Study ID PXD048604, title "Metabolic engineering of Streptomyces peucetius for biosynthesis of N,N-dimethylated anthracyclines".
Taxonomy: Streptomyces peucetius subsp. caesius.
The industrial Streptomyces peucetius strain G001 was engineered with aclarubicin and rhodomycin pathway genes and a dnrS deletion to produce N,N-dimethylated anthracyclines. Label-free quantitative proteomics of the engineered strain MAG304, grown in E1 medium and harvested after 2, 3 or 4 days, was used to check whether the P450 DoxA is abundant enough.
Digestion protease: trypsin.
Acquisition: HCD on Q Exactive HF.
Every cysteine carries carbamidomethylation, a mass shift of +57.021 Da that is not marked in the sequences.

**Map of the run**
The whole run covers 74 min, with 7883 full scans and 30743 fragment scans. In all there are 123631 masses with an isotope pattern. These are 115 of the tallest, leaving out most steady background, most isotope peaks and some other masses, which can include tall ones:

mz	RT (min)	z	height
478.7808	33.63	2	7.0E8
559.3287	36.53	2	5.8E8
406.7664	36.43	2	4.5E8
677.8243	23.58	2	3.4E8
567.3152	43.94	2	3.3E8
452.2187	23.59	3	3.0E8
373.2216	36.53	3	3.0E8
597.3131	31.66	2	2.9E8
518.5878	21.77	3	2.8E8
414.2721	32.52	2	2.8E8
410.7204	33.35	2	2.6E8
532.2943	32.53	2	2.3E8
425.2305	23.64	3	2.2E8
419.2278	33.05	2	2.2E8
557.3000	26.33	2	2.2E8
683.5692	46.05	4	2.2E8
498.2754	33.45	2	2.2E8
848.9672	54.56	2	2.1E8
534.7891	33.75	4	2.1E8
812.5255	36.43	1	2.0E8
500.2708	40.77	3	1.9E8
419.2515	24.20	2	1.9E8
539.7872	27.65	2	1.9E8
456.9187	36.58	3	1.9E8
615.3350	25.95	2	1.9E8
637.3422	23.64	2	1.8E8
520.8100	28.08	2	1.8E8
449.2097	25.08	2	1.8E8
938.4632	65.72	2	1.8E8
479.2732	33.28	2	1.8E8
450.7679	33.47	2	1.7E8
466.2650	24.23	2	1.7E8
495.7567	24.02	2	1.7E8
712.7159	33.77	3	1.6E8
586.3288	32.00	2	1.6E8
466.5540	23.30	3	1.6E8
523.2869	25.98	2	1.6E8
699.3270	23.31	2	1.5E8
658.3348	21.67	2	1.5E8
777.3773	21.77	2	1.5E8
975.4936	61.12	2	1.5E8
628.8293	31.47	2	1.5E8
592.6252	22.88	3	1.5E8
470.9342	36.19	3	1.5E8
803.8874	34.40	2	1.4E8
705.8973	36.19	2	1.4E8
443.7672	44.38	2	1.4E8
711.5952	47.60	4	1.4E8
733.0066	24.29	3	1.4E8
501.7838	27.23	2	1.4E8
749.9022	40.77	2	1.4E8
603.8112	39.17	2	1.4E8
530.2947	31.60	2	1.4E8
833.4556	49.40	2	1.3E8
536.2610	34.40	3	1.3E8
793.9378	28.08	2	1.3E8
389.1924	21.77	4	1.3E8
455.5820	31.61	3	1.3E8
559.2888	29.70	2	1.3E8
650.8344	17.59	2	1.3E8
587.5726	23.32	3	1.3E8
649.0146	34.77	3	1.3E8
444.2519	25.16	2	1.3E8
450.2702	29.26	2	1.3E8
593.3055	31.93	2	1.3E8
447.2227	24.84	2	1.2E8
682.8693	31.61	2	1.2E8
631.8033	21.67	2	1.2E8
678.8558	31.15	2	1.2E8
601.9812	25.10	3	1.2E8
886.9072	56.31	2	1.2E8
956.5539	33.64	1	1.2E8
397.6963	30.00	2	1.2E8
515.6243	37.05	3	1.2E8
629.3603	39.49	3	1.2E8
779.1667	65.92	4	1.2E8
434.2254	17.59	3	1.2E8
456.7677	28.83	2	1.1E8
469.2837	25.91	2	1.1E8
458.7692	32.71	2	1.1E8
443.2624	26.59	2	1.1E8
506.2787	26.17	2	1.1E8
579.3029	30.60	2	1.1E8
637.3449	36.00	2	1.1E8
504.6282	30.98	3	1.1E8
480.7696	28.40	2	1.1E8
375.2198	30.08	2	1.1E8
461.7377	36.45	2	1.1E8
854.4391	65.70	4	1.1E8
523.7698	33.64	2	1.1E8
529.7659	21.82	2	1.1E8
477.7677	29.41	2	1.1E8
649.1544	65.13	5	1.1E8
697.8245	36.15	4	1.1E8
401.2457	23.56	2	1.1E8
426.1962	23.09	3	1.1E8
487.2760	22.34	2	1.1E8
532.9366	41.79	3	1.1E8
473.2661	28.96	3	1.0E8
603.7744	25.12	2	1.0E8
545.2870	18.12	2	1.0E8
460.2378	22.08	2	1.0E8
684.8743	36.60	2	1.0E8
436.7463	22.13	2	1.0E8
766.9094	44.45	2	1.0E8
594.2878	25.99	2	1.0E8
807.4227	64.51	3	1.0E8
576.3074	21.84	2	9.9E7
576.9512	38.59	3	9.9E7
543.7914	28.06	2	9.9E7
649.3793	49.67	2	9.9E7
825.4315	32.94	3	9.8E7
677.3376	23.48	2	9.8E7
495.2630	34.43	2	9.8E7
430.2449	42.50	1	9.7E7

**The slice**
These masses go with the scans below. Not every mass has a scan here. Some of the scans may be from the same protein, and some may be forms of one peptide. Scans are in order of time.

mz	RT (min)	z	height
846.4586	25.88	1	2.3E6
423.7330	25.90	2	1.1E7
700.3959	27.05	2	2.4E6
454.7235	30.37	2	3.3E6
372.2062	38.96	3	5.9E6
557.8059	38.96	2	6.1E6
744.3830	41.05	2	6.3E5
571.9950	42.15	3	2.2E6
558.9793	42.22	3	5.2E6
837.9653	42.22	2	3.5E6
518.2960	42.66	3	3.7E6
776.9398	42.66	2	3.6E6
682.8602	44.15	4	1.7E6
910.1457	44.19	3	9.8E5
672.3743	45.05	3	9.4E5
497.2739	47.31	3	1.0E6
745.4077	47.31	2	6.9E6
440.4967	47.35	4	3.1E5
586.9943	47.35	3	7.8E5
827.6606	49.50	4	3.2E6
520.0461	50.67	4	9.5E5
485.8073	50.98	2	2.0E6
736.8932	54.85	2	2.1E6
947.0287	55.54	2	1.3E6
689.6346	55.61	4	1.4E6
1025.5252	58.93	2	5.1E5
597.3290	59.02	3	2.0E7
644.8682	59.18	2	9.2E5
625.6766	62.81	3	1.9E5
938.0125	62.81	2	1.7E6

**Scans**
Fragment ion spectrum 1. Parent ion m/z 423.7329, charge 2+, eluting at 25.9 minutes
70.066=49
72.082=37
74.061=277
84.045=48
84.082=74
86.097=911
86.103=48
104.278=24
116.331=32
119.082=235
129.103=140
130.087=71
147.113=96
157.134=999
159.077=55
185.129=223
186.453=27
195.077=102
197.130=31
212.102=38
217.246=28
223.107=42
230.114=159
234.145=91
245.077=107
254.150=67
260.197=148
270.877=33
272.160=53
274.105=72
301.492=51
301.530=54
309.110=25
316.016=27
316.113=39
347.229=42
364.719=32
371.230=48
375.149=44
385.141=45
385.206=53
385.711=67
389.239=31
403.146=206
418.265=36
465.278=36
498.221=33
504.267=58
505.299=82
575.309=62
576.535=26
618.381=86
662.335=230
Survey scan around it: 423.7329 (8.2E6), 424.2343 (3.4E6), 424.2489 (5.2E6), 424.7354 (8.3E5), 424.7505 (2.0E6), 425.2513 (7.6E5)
Ions assigned: 147.113 (y1); 260.197 (y2); 389.239 (y3); 504.267 (y4); 575.309 (y5); 662.335 (y6); 185.129 (b2); 272.160 (b3); 129.103 (y1-18); 130.087 (y1-17); 371.230 (y3-18); 254.150 (b3-18); 157.134 (a2); 159.077 (int SA); 245.077 (int DE); 274.105 (int SAD); 316.113 (int ADE); 403.146 (int SADE); 84.045 (immonium E-18); 84.082 (immonium K-17); 86.097 (immonium L/I)
Call: ALSADEIK
Confidence: 99%
Looks chimeric with: TQLSALSK, charge 2, m/z 424.25; its peaks: 230.114 (b2); 234.145 (y2); 347.229 (y3); 418.265 (y4); 505.299 (y5); 618.381 (y6)

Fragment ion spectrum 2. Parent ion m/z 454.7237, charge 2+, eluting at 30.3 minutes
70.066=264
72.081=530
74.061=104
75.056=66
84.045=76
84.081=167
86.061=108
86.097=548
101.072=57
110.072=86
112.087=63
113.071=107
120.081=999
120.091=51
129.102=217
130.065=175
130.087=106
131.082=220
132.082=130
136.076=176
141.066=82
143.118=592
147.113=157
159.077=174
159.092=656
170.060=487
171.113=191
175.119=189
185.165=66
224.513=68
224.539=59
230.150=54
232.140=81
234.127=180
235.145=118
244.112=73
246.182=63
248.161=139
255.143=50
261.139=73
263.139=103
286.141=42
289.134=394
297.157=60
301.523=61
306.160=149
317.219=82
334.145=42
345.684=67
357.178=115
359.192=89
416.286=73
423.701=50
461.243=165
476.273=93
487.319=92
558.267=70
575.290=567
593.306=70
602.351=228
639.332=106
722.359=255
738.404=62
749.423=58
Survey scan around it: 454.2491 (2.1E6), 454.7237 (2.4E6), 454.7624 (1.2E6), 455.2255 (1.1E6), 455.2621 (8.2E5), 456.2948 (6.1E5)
Ions assigned: 175.119 (y1); 232.140 (y2); 461.243 (y4); 575.290 (y5); 722.359 (y6); 558.267 (y5-17); 306.160 (a2); 74.061 (immonium T); 84.045 (immonium Q-17); 101.072 (immonium Q); 112.087 (immonium R-17); 120.081 (immonium F); 159.092 (immonium W)
Call: WFNTQGR
Confidence: 85%

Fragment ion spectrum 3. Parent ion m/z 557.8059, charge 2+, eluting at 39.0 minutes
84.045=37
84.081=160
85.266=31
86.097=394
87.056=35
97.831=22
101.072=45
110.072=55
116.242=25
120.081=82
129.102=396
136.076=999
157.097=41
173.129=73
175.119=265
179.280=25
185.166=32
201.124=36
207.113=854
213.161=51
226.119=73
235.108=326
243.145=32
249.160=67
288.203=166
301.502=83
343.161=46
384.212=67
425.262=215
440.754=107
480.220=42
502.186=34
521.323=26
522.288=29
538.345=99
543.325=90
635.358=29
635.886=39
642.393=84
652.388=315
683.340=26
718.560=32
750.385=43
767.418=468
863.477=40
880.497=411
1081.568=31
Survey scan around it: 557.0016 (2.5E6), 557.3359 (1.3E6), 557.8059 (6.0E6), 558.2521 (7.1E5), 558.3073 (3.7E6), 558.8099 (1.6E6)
Ions assigned: 175.119 (y1); 288.203 (y2); 425.262 (y3); 538.345 (y4); 652.388 (y5); 767.418 (y6); 384.212 (y6^2+); 880.497 (y7); 440.754 (y7^2+); 522.288 (y8^2+); 235.108 (b2); 521.323 (y4-17); 635.358 (y5-17); 750.385 (y6-17); 863.477 (y7-17); 207.113 (a2); 343.161 (int LDN); 480.220 (int DNLH); 86.097 (immonium L/I); 87.056 (immonium N); 110.072 (immonium H); 136.076 (immonium Y)
Call: AYLDNLHIR
Confidence: 99%

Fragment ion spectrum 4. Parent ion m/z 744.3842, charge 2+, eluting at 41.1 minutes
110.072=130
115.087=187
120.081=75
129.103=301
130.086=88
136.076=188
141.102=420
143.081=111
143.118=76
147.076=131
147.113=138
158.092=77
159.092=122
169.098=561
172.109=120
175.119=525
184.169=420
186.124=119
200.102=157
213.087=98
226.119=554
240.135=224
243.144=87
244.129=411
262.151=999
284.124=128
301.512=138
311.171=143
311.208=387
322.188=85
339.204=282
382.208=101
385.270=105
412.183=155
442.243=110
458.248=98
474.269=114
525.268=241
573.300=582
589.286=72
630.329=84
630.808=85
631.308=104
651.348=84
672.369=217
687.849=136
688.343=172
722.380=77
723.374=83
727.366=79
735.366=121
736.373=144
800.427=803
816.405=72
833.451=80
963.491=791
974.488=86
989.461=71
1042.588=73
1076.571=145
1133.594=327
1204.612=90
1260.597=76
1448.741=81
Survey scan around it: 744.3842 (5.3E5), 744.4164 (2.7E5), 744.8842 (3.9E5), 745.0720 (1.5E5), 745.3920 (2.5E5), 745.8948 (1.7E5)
Ions assigned: 175.119 (y1); 262.151 (y2); 573.300 (y5); 672.369 (y6); 800.427 (y8); 963.491 (y9); 1076.571 (y10); 1133.594 (y11); 651.348 (y13^2+); 284.124 (b3); 412.183 (b5); 525.268 (b6); 158.092 (y1-17); 141.102 (int PA-28); 169.098 (int PA); 213.087 (int DP); 226.119 (int PAG); 339.204 (int PAGL); 136.076 (immonium Y)
Call: ADPAGLYGAVPVDSR
Confidence: 90%

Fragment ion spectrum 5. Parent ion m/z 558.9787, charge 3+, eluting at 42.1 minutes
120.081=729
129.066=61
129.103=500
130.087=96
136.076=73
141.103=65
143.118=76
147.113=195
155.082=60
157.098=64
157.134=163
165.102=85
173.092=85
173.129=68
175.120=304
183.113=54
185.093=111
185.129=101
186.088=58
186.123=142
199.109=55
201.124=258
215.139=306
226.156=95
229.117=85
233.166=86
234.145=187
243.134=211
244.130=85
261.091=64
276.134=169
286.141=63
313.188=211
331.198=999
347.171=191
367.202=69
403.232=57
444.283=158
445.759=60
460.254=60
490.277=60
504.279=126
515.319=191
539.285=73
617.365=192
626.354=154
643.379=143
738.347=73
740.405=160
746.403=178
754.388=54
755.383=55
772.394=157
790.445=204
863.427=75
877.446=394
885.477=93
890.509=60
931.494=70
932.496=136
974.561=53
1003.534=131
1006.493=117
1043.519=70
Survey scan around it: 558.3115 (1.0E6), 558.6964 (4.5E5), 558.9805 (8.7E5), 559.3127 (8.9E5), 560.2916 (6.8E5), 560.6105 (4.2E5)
Ions assigned: 147.113 (y1); 234.145 (y2); 331.198 (y3); 444.283 (y4); 515.319 (y5); 643.379 (y6); 790.445 (y7); 974.561 (y9); 186.123 (b2); 772.394 (b8); 885.477 (b9); 129.103 (y1-18); 130.087 (y1-17); 313.188 (y3-18); 157.098 (y3-18^2+); 626.354 (y6-17); 754.388 (b8-18); 155.082 (int TA-18); 157.134 (int AL-28); 173.092 (int TA); 185.093 (int PS); 185.129 (int AL); 244.130 (int TAA); 276.134 (int FQ); 347.171 (int FQA); 403.232 (int AALF); 460.254 (int ALFQ); 120.081 (immonium F)
Call: GKQSQTAALFQALPSK
Confidence: 99%

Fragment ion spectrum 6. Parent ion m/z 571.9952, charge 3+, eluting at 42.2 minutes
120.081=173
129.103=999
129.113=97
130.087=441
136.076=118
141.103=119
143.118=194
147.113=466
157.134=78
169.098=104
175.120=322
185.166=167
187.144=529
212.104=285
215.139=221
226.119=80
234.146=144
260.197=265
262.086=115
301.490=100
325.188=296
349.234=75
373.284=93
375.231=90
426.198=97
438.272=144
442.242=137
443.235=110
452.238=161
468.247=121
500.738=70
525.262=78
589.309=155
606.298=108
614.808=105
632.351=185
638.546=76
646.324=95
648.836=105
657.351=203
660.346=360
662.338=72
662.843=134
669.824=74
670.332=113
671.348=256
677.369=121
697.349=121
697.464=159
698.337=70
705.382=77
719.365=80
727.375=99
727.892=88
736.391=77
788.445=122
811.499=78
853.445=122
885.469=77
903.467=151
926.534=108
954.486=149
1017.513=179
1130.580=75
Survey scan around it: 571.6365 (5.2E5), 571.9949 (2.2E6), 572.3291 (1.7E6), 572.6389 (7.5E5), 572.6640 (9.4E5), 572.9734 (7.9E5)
Ions assigned: 147.113 (y1); 260.197 (y2); 373.284 (y3); 187.144 (y3^2+); 697.464 (y6); 349.234 (y6^2+); 811.499 (y7); 926.534 (y8); 442.242 (b4); 589.309 (b5); 660.346 (b6); 788.445 (b7); 903.467 (b8); 452.238 (b8^2+); 1017.513 (b9); 614.808 (b11^2+); 671.348 (b12^2+); 727.892 (b13^2+); 129.103 (y1-18); 130.087 (y1-17); 443.235 (b8-18^2+); 606.298 (b11-17^2+); 662.338 (b12-18^2+); 143.118 (a2); 632.351 (a6); 212.104 (int NP); 325.188 (int PNL); 438.272 (int PNLI); 120.081 (immonium F); 129.113 (immonium R)
Call: GLRDFAKDNPNLIIK
Confidence: 99%

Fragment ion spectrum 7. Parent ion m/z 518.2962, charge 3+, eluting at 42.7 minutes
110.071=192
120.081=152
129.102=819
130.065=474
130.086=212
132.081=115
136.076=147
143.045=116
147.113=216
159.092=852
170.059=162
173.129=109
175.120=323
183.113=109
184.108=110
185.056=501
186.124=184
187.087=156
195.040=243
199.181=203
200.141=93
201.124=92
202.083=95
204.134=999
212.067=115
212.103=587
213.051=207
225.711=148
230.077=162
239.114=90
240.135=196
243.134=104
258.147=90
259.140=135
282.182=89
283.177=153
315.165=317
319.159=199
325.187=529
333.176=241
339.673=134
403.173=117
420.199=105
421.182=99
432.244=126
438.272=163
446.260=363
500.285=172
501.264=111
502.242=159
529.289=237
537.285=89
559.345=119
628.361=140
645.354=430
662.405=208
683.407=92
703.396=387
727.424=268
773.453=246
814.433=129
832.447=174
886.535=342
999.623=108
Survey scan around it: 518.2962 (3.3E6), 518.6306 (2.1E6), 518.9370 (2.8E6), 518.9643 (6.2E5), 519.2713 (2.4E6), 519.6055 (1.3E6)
Ions assigned: 147.113 (y1); 204.134 (y2); 319.159 (y3); 432.244 (y4); 645.354 (y7); 773.453 (y8); 886.535 (y9); 999.623 (y10); 662.405 (y13^2+); 230.077 (b2); 129.102 (y1-18); 130.086 (y1-17); 186.124 (y2-18); 212.067 (b2-18); 213.051 (b2-17); 202.083 (a2); 325.187 (int PNL); 438.272 (int PNLI)
Call: DNPNLIIKGGVLDGK
Confidence: 99%
Looks chimeric with: QAHTVWEGSLLEGK, charge 3, m/z 518.94; its peaks: 333.176 (y3); 446.260 (y4); 559.345 (y5); 703.396 (y7)

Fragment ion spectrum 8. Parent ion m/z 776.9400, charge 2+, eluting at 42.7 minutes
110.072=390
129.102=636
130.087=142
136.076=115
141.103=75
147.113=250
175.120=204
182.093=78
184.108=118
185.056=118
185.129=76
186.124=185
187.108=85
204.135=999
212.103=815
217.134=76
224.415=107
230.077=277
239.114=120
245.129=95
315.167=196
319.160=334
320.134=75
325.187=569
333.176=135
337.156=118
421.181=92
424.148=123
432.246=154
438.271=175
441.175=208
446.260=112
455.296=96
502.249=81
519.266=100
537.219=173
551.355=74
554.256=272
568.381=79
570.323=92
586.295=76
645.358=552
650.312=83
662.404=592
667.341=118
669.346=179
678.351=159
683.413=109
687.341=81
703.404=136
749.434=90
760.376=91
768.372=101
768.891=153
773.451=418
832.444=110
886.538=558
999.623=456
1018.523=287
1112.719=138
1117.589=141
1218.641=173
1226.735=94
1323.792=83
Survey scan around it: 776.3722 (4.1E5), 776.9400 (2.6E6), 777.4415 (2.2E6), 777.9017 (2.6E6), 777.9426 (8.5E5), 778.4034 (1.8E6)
The same neutral mass as scan 7, at another charge and at about the same time. The peaks in common include that scan's y2, y3, y4, y7, y8, y9, y10 and y13^2+.
Ions assigned: 147.113 (y1); 204.135 (y2); 319.160 (y3); 432.246 (y4); 645.358 (y7); 773.451 (y8); 886.538 (y9); 999.623 (y10); 1112.719 (y11); 1226.735 (y12); 1323.792 (y13); 662.404 (y13^2+); 230.077 (b2); 441.175 (b4); 554.256 (b5); 667.341 (b6); 129.102 (y1-18); 130.087 (y1-17); 186.124 (y2-18); 187.108 (y2-17); 570.323 (y6-18); 424.148 (b4-17); 650.312 (b6-17); 184.108 (int NP-28); 212.103 (int NP); 325.187 (int PNL); 438.271 (int PNLI); 551.355 (int PNLII)
Call: DNPNLIIKGGVLDGK
Confidence: 99%

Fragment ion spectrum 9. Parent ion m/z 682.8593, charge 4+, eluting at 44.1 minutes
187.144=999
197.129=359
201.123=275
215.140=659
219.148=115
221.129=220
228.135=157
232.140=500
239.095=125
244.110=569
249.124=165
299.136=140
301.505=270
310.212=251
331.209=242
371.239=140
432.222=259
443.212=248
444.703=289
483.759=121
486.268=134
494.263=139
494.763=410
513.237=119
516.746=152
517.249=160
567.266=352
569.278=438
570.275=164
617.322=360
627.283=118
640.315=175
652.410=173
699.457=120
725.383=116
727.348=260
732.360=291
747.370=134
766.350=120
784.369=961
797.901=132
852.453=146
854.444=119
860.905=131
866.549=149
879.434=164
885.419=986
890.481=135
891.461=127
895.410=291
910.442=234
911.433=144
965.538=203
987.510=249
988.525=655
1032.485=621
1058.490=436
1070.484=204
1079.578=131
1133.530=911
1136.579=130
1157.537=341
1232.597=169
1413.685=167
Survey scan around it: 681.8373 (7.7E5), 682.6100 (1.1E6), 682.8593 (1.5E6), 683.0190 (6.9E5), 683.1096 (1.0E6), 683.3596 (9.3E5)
Ions assigned: 232.140 (y2); 432.222 (y4); 569.278 (y5); 640.315 (y6); 727.348 (y7); 784.369 (y8); 885.419 (y9); 443.212 (y9^2+); 1032.485 (y10); 516.746 (y10^2+); 1133.530 (y11); 567.266 (y11^2+); 1232.597 (y12); 215.140 (b2); 866.549 (b8); 766.350 (y8-18); 197.129 (b2-18); 310.212 (b3-18); 187.144 (a2); 201.123 (int TV); 221.129 (int TF-28); 249.124 (int TF); 371.239 (int TIR); 517.249 (y10^2+ M+1)
Call: LTLTIRPAPTDGGTTVTFTGSAHAEGR via the M+1 peak
Confidence: 90%

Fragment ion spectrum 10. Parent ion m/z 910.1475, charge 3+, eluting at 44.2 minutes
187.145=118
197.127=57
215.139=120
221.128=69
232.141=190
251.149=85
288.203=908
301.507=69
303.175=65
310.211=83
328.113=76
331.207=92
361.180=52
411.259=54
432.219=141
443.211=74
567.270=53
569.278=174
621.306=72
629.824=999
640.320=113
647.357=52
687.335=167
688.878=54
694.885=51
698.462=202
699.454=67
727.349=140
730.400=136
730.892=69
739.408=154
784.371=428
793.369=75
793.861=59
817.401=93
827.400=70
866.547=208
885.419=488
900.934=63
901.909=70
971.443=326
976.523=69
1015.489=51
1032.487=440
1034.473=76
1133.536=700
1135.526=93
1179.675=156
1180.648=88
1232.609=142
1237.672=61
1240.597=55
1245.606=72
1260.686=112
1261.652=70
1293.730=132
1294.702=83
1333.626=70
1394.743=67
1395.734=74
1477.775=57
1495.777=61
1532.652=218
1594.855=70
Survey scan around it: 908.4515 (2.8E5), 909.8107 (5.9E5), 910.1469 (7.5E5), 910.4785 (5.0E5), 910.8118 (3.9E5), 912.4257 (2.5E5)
Ions assigned: 232.141 (y2); 361.180 (y3); 432.219 (y4); 569.278 (y5); 640.320 (y6); 727.349 (y7); 784.371 (y8); 885.419 (y9); 443.211 (y9^2+); 1032.487 (y10); 1133.536 (y11); 567.270 (y11^2+); 1232.609 (y12); 1333.626 (y13); 1015.489 (y21^2+); 215.139 (b2); 698.462 (b6); 866.547 (b8); 1179.675 (b11); 1293.730 (b13); 647.357 (b13^2+); 1394.743 (b14); 1594.855 (b16); 197.127 (b2-18); 310.211 (b3-18); 411.259 (b4-18); 688.878 (b14-18^2+); 1477.775 (b15-18); 739.408 (b15-18^2+); 187.145 (a2)
Call: LTLTIRPAPTDGGTTVTFTGSAHAEGR via the M+1 peak
Confidence: 99%

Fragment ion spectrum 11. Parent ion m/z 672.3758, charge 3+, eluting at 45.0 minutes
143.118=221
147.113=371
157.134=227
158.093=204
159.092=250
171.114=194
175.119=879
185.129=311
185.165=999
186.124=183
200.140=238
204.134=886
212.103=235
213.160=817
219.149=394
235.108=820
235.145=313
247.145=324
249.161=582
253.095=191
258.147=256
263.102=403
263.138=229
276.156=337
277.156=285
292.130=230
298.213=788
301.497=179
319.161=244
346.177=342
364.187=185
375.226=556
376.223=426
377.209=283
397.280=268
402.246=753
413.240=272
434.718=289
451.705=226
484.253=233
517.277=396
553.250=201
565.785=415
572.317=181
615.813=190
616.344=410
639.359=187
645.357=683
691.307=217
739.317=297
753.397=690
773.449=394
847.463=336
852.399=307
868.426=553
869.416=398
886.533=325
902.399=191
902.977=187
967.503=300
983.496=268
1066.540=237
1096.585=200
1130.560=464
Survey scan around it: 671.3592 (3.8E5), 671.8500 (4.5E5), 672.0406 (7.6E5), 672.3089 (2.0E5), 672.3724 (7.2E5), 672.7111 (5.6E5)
Ions assigned: 147.113 (y1); 204.134 (y2); 319.161 (y3); 645.357 (y7); 773.449 (y8); 886.533 (y9); 263.102 (b2); 691.307 (b6); 902.399 (b8); 451.705 (b8^2+); 186.124 (y2-18); 235.108 (a2)
Call: DFAKDNPNLIIKGGVLDGK via the M+1 peak
Confidence: 99%

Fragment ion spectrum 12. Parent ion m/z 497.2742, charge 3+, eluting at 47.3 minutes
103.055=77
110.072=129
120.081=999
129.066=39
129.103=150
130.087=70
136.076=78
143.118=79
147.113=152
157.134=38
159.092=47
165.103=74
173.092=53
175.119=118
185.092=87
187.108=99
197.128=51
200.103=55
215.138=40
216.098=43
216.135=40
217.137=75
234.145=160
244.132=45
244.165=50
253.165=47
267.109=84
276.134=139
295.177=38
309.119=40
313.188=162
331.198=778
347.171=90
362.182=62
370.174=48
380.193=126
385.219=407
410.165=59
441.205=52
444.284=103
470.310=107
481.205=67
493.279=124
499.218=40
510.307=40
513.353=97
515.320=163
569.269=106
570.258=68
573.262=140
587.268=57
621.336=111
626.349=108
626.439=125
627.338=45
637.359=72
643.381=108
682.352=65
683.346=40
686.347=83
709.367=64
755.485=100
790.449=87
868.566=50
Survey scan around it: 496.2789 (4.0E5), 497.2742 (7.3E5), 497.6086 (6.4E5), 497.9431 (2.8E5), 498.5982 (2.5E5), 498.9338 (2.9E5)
Compared with scan 5, the neutral mass is about 185.11 Da lighter. The peaks in common include that scan's y1, y2, y3, y4, y5, y6 and y7.
Ions assigned: 147.113 (y1); 234.145 (y2); 331.198 (y3); 444.284 (y4); 515.320 (y5); 643.381 (y6); 790.449 (y7); 216.098 (b2); 129.103 (y1-18); 130.087 (y1-17); 216.135 (y2-18); 313.188 (y3-18); 626.349 (y6-17); 499.218 (b5-17); 569.269 (b6-18); 570.258 (b6-17); 682.352 (b7-18); 683.346 (b7-17); 173.092 (int TA); 185.092 (int PS); 200.103 (int QA); 244.132 (int TAA); 276.134 (int FQ); 347.171 (int FQA); 120.081 (immonium F)
Call: QSQTAALFQALPSK
Confidence: 99%
Looks chimeric with: HEILQLELLRPK, charge 3, m/z 496.97; its peaks: 244.165 (y2); 267.109 (b2); 380.193 (b3); 493.279 (b4); 513.353 (y4); 621.336 (b5); 626.439 (y5); 868.566 (y7)

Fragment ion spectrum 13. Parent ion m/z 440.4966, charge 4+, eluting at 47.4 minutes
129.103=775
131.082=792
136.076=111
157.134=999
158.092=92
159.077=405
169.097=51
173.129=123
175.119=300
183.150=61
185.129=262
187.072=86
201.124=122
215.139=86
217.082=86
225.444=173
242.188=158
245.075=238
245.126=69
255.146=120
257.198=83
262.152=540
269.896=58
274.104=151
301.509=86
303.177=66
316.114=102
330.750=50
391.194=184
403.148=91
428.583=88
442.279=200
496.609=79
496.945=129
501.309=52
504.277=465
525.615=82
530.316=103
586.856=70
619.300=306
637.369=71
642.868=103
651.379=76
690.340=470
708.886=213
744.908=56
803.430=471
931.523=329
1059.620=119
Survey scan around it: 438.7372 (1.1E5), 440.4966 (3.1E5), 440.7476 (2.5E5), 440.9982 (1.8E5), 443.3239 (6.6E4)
Ions assigned: 175.119 (y1); 262.152 (y2); 391.194 (y3); 504.277 (y4); 619.300 (y5); 690.340 (y6); 803.430 (y7); 931.523 (y8); 1059.620 (y9); 530.316 (y9^2+); 586.856 (y10^2+); 651.379 (y11^2+); 708.886 (y12^2+); 496.609 (y13^3+); 525.615 (y14^3+); 185.129 (b2); 158.092 (y1-17); 245.126 (y2-17); 642.868 (y11-17^2+); 157.134 (a2); 131.082 (int SA-28); 159.077 (int SA); 173.129 (int LS-28); 187.072 (int AD); 201.124 (int LS); 217.082 (int ES); 242.188 (int IK); 245.075 (int DE); 257.198 (int KK); 274.104 (int SAD); 316.114 (int ADE); 403.148 (int SADE); 496.945 (y13^3+ M+1)
Call: ALSADEIKKLADLESR
Confidence: 99%

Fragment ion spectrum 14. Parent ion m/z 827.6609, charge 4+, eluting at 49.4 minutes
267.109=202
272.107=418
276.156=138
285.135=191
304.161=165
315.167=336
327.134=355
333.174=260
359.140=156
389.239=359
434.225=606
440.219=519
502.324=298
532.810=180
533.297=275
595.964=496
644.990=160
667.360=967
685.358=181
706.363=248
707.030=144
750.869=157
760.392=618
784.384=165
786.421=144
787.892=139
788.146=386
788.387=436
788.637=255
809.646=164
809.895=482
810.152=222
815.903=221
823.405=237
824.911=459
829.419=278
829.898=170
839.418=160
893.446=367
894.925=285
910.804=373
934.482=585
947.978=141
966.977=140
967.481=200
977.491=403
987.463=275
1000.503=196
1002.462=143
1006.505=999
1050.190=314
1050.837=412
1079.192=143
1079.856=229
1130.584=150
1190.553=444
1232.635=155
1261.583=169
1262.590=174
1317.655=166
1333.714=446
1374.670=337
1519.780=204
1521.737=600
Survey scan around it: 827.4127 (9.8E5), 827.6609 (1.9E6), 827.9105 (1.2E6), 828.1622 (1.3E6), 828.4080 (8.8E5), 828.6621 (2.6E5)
Ions assigned: -
Call: none found

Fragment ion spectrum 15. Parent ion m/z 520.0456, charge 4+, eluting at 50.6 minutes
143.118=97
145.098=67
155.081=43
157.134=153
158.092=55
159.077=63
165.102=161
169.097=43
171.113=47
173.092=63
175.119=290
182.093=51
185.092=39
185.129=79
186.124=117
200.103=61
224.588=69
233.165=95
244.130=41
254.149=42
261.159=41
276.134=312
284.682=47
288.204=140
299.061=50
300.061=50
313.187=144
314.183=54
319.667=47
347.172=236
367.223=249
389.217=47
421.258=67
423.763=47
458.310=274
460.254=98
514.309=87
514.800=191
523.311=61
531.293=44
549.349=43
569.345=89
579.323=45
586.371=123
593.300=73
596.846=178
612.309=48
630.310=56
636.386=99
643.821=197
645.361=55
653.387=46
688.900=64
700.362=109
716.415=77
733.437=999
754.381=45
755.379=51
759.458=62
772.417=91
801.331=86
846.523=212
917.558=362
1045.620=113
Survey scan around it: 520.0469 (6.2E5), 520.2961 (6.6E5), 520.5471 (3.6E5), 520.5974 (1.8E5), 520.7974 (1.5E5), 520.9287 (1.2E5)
Against scan 5, the neutral mass is about 402.24 Da heavier. Shared peaks include scan 5's b2. Moved by the same mass: scan 5's y1 to 549.349 (y4 here), y2 to 636.386 (y5 here), y3 to 733.437 (y6 here), y4 to 846.523 (y7 here), y5 to 917.558 (y8 here).
Ions assigned: 175.119 (y1); 421.258 (y3); 549.349 (y4); 636.386 (y5); 733.437 (y6); 367.223 (y6^2+); 846.523 (y7); 423.763 (y7^2+); 917.558 (y8); 1045.620 (y9); 523.311 (y9^2+); 596.846 (y10^2+); 653.387 (y11^2+); 688.900 (y12^2+); 186.124 (b2); 314.183 (b3); 158.092 (y1-17); 716.415 (y6-17); 514.309 (y9-18^2+); 514.800 (y9-17^2+); 169.097 (b2-17); 612.309 (b6-18); 754.381 (b8-18); 755.379 (b8-17); 145.098 (int TA-28); 155.081 (int TA-18); 157.134 (int AL-28); 173.092 (int TA); 185.092 (int PS); 185.129 (int AL); 200.103 (int QA); 233.165 (int LF-28); 244.130 (int TAA); 261.159 (int LF); 276.134 (int FQ); 313.187 (int QAL); 347.172 (int FQA); 389.217 (int LFQ); 460.254 (int ALFQ)
Call: GKQSQTAALFQALPSKFVR
Confidence: 99%

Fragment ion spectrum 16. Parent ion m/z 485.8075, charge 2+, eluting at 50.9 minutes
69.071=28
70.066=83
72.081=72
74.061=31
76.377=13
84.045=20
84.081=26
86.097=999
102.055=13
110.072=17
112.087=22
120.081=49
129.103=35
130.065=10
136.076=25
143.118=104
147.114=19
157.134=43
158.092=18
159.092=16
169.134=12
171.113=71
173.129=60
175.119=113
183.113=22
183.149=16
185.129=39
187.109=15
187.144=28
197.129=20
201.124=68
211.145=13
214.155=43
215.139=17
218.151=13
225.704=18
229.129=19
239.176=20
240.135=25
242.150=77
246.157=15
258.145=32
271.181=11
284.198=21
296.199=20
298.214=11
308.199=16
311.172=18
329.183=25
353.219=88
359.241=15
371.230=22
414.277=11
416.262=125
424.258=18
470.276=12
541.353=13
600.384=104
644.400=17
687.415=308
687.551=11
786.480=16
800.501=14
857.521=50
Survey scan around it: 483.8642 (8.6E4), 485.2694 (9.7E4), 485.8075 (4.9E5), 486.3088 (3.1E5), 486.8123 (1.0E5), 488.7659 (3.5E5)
Ions assigned: 175.119 (y1); 246.157 (y2); 359.241 (y3); 416.262 (y4); 600.384 (y6); 687.415 (y7); 800.501 (y8); 857.521 (y9); 171.113 (b2); 284.198 (b3); 371.230 (b4); 158.092 (y1-17); 229.129 (y2-17); 470.276 (y5-17); 353.219 (b4-18); 143.118 (a2); 157.134 (int IA-28); 173.129 (int IS-28); 183.113 (int IS-18); 185.129 (int IA); 201.124 (int IS); 240.135 (int GIS-18); 242.150 (int IAG); 258.145 (int GIS); 329.183 (int SIAG); 86.097 (immonium L/I); 112.087 (immonium R-17)
Call: LGISIAGLAR
Confidence: 99%

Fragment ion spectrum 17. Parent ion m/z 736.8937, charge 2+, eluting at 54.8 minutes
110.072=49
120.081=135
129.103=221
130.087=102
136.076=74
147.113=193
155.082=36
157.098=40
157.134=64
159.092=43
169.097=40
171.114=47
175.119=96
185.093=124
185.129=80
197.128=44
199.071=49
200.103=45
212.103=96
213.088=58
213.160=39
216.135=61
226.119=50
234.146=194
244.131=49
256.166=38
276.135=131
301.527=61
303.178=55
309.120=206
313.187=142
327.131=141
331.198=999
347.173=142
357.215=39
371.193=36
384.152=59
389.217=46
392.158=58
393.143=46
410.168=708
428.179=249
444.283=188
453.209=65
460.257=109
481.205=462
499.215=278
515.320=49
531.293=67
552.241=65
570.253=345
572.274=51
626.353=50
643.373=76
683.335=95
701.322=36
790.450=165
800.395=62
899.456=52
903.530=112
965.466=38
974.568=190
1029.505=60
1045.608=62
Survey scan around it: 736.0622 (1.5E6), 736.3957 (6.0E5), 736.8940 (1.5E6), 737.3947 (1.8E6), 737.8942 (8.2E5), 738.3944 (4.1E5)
Compared with scan 12, the neutral mass is about 17.03 Da lighter. Shared peaks include scan 12's y1, y2, y3, y4, y5, y6 and y7. Moved by the same mass: that scan's b2 to 199.071.
Ions assigned: 147.113 (y1); 234.146 (y2); 331.198 (y3); 444.283 (y4); 515.320 (y5); 643.373 (y6); 790.450 (y7); 903.530 (y8); 974.568 (y9); 1045.608 (y10); 199.071 (b2); 327.131 (b3); 428.179 (b4); 499.215 (b5); 570.253 (b6); 683.335 (b7); 1029.505 (b10); 129.103 (y1-18); 130.087 (y1-17); 216.135 (y2-18); 313.187 (y3-18); 626.353 (y6-17); 309.120 (b3-18); 410.168 (b4-18); 481.205 (b5-18); 552.241 (b6-18); 157.098 (int PS-28); 157.134 (int AL-28); 185.093 (int PS); 185.129 (int AL); 200.103 (int QA); 226.119 (int TAA-18); 244.131 (int TAA); 256.166 (int AAL); 276.135 (int FQ); 347.173 (int FQA); 357.215 (int TAAL); 389.217 (int LFQ); 460.257 (int ALFQ); 120.081 (immonium F)
Call: [-17.0265]-QSQTAALFQALPSK
Confidence: 99%

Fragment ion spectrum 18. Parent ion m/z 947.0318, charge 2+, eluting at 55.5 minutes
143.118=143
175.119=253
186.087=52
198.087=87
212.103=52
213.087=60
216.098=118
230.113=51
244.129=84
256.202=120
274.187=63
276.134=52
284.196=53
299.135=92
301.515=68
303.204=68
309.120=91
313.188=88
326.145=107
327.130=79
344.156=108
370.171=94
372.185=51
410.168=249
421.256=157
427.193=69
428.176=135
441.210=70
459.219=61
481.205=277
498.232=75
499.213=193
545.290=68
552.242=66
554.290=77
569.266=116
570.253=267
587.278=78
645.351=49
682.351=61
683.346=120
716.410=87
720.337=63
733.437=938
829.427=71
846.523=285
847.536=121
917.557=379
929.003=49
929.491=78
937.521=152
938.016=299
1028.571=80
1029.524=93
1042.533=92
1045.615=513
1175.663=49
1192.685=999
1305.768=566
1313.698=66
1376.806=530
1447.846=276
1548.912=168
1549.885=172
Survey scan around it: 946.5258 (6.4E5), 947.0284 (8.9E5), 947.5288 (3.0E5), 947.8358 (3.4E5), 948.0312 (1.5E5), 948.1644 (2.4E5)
Ions assigned: 175.119 (y1); 274.187 (y2); 421.256 (y3); 733.437 (y6); 846.523 (y7); 917.557 (y8); 1045.615 (y9); 1192.685 (y10); 1305.768 (y11); 1376.806 (y12); 1447.846 (y13); 216.098 (b2); 344.156 (b3); 587.278 (b6); 716.410 (y6-17); 1175.663 (y10-17); 198.087 (b2-18); 326.145 (b3-18); 327.130 (b3-17); 427.193 (b4-18); 428.176 (b4-17); 498.232 (b5-18); 499.213 (b5-17); 569.266 (b6-18); 570.253 (b6-17); 682.351 (b7-18); 829.427 (b8-18); 937.521 (parent-18^2+); 938.016 (parent-17^2+); 212.103 (int QT-18); 230.113 (int QT); 244.129 (int TAA); 276.134 (int FQ); 313.188 (int QAL); 372.185 (int QTAA)
Call: QSQTAALFQALPSKFVR via the M+1 peak
Confidence: 99%

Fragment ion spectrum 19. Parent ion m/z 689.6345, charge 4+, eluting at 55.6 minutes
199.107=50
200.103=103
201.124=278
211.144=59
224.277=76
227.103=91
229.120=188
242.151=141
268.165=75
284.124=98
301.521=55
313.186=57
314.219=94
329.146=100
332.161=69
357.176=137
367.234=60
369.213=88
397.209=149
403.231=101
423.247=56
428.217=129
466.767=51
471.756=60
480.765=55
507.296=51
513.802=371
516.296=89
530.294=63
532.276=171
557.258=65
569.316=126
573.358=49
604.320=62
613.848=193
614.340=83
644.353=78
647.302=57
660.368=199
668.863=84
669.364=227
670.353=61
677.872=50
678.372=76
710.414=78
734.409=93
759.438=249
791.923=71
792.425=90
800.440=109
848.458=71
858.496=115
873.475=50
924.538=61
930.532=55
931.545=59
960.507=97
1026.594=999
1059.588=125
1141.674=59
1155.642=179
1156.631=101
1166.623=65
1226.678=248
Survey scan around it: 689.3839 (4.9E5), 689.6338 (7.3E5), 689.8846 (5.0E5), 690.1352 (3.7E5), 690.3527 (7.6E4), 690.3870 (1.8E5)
Ions assigned: -
Call: unknown

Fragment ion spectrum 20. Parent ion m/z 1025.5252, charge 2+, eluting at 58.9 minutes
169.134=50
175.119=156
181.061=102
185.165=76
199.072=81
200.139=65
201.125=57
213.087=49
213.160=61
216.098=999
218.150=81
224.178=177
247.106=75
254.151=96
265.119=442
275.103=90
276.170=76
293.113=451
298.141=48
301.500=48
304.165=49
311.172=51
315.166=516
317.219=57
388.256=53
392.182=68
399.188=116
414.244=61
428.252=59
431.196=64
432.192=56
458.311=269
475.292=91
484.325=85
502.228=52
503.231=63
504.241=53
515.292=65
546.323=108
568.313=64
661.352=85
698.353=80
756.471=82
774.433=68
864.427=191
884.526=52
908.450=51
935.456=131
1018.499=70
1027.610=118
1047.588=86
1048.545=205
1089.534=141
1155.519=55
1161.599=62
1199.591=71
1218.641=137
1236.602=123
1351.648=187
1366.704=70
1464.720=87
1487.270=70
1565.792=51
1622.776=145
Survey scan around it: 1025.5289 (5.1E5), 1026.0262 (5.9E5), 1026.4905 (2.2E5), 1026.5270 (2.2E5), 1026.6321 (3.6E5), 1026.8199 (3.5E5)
Ions assigned: 218.150 (y2); 317.219 (y3); 388.256 (y4); 475.292 (y5); 546.323 (y6); 661.352 (y7); 774.433 (y8); 1018.499 (y10); 1089.534 (y11); 1236.602 (y12); 1351.648 (y13); 1464.720 (y14); 1565.792 (y15); 1622.776 (y16); 216.098 (b2); 315.166 (b3); 428.252 (b4); 200.139 (y2-18); 201.125 (y2-17); 199.072 (b2-17); 298.141 (b3-17); 568.313 (b6-18); 185.165 (int VI-28); 213.160 (int VI)
Call: SQVIGTIDFADEIDASAVAK
Confidence: 99%

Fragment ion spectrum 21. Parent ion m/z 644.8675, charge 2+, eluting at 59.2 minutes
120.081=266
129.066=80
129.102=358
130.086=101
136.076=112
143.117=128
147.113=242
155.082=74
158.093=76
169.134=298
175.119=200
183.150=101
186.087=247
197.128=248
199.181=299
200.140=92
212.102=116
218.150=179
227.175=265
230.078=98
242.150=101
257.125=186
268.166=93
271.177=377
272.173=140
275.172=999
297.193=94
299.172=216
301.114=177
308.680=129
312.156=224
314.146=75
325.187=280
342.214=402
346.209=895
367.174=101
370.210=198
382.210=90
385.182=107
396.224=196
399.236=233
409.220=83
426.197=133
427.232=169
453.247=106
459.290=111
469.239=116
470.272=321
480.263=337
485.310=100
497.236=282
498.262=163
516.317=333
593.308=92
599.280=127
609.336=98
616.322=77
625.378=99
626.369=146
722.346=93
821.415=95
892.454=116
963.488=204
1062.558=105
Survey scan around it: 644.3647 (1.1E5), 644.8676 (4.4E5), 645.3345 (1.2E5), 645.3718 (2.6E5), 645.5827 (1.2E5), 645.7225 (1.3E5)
Ions assigned: 175.119 (y1); 593.308 (y5); 722.346 (y6); 821.415 (y7); 892.454 (y8); 963.488 (y9); 1062.558 (y10); 227.175 (b2); 158.093 (y1-17); 199.181 (a2); 120.081 (immonium F)
Call: LLVAAVEAFAER
Confidence: 90%

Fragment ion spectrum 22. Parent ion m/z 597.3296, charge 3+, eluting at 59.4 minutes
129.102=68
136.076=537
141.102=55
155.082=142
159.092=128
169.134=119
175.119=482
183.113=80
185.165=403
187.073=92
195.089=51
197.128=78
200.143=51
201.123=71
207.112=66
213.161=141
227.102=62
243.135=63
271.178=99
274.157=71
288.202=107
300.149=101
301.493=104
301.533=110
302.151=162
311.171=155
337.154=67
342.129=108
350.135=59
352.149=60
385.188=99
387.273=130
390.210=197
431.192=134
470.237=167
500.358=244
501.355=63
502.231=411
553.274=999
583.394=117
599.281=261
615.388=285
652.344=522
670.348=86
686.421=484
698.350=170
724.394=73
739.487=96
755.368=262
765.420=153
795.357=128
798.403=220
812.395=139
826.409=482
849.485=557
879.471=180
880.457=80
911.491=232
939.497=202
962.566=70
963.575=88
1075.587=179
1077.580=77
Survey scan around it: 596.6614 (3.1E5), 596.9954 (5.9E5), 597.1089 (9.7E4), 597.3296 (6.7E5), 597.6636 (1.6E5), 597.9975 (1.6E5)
Ions assigned: 175.119 (y1); 288.202 (y2); 387.273 (y3); 500.358 (y4); 615.388 (y5); 686.421 (y6); 849.485 (y7); 962.566 (y8); 470.237 (b4); 599.281 (b5); 698.350 (b6); 755.368 (b7); 826.409 (b8); 939.497 (b9); 271.178 (y2-17); 911.491 (a9); 342.129 (int PDE); 350.135 (int YAD); 136.076 (immonium Y); 963.575 (y8 M+1)
Call: RTPDEVGALYADLVLR via the M+2 peak
Confidence: 99%

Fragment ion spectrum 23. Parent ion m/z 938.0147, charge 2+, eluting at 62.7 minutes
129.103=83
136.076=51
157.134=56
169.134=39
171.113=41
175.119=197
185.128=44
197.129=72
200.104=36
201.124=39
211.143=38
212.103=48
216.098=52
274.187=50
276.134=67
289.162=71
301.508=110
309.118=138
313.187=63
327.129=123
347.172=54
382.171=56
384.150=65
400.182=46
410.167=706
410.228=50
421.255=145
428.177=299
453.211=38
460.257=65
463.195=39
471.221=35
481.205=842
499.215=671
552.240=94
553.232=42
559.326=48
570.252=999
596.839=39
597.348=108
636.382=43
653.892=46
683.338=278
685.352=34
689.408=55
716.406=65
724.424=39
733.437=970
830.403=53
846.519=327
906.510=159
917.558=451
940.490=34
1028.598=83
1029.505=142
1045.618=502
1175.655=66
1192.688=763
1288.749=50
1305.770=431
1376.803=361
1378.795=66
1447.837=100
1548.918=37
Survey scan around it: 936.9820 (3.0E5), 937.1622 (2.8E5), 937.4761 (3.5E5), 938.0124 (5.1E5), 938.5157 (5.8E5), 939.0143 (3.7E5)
Relative to scan 17, this peptide measures about 402.24 Da heavier. Shared peaks include scan 17's b3, b4, b5, b6, b7 and b10. Moved by the same mass: that scan's y2 to 636.382 (y5 here), y3 to 733.437 (y6 here), y4 to 846.519 (y7 here), y5 to 917.558 (y8 here), y6 to 1045.618 (y9 here).
Ions assigned: 175.119 (y1); 274.187 (y2); 421.255 (y3); 636.382 (y5); 733.437 (y6); 846.519 (y7); 917.558 (y8); 1045.618 (y9); 1192.688 (y10); 596.839 (y10^2+); 1305.770 (y11); 1376.803 (y12); 1447.837 (y13); 724.424 (y13^2+); 327.129 (b3); 428.177 (b4); 499.215 (b5); 570.252 (b6); 683.338 (b7); 830.403 (b8); 1029.505 (b10); 716.406 (y6-17); 1028.598 (y9-17); 1175.655 (y10-17); 1288.749 (y11-17); 309.118 (b3-18); 410.167 (b4-18); 481.205 (b5-18); 552.240 (b6-18); 553.232 (b6-17); 400.182 (a4); 471.221 (a5); 157.134 (int AL-28); 185.128 (int AL); 200.104 (int QA); 211.143 (int LP); 216.098 (int SQ); 276.134 (int FQ); 313.187 (int QAL); 347.172 (int FQA); 460.257 (int ALFQ); 559.326 (int PSKFV)
Call: [-17.0265]-QSQTAALFQALPSKFVR
Confidence: 99%

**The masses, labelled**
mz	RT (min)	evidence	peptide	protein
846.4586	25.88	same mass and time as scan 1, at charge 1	ALSADEIK	rplJ
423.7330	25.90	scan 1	ALSADEIK	rplJ
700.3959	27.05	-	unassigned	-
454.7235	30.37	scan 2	WFNTQGR	TetR/AcrR family transcriptional regulator (A0ABY6I5L1)
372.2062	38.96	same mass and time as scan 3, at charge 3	AYLDNLHIR	-
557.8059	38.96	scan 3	AYLDNLHIR	-
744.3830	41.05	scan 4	ADPAGLYGAVPVDSR	-
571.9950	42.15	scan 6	GLRDFAKDNPNLIIK	rplJ
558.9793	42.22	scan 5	GKQSQTAALFQALPSK	rplJ
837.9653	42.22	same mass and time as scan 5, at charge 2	GKQSQTAALFQALPSK	rplJ
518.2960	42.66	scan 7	DNPNLIIKGGVLDGK	rplJ
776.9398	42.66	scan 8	DNPNLIIKGGVLDGK	rplJ
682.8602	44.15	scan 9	LTLTIRPAPTDGGTTVTFTGSAHAEGR via the M+1 peak	-
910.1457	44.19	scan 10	LTLTIRPAPTDGGTTVTFTGSAHAEGR via the M+1 peak	-
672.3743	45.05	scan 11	DFAKDNPNLIIKGGVLDGK via the M+1 peak	rplJ
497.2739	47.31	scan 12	QSQTAALFQALPSK	rplJ
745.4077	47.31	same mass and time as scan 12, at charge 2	QSQTAALFQALPSK	rplJ
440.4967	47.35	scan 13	ALSADEIKKLADLESR	rplJ
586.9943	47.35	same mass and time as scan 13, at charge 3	ALSADEIKKLADLESR	rplJ
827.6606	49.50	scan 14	unassigned	-
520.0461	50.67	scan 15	GKQSQTAALFQALPSKFVR	rplJ
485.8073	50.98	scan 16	LGISIAGLAR	-
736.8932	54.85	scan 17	[-17.0265]-QSQTAALFQALPSK	rplJ
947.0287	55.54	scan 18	QSQTAALFQALPSKFVR via the M+1 peak	rplJ
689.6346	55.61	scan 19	unassigned	-
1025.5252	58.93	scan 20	SQVIGTIDFADEIDASAVAK	-
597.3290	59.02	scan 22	RTPDEVGALYADLVLR via the M+2 peak	TetR/AcrR family transcriptional regulator (A0ABY6I5L1)
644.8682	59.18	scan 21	LLVAAVEAFAER	TetR/AcrR family transcriptional regulator (A0ABY6I5L1)
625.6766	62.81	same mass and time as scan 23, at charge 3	[-17.0265]-QSQTAALFQALPSKFVR	rplJ
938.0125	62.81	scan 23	[-17.0265]-QSQTAALFQALPSKFVR	rplJ

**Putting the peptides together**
- Scans 1, 5, 6, 7, 8, 11, 12, 13, 15, 17, 18 and 23: 9 peptides of Large ribosomal subunit protein uL10 (rplJ, A0ABY6I9W9). These scans cover residues 92-129 and 142-160 of its 176 residues.
- Scans 2, 21 and 22: 3 peptides of TetR/AcrR family transcriptional regulator (OGH68_07210, A0ABY6I5L1). These scans cover residues 29-40 and 183-205 of its 212 residues.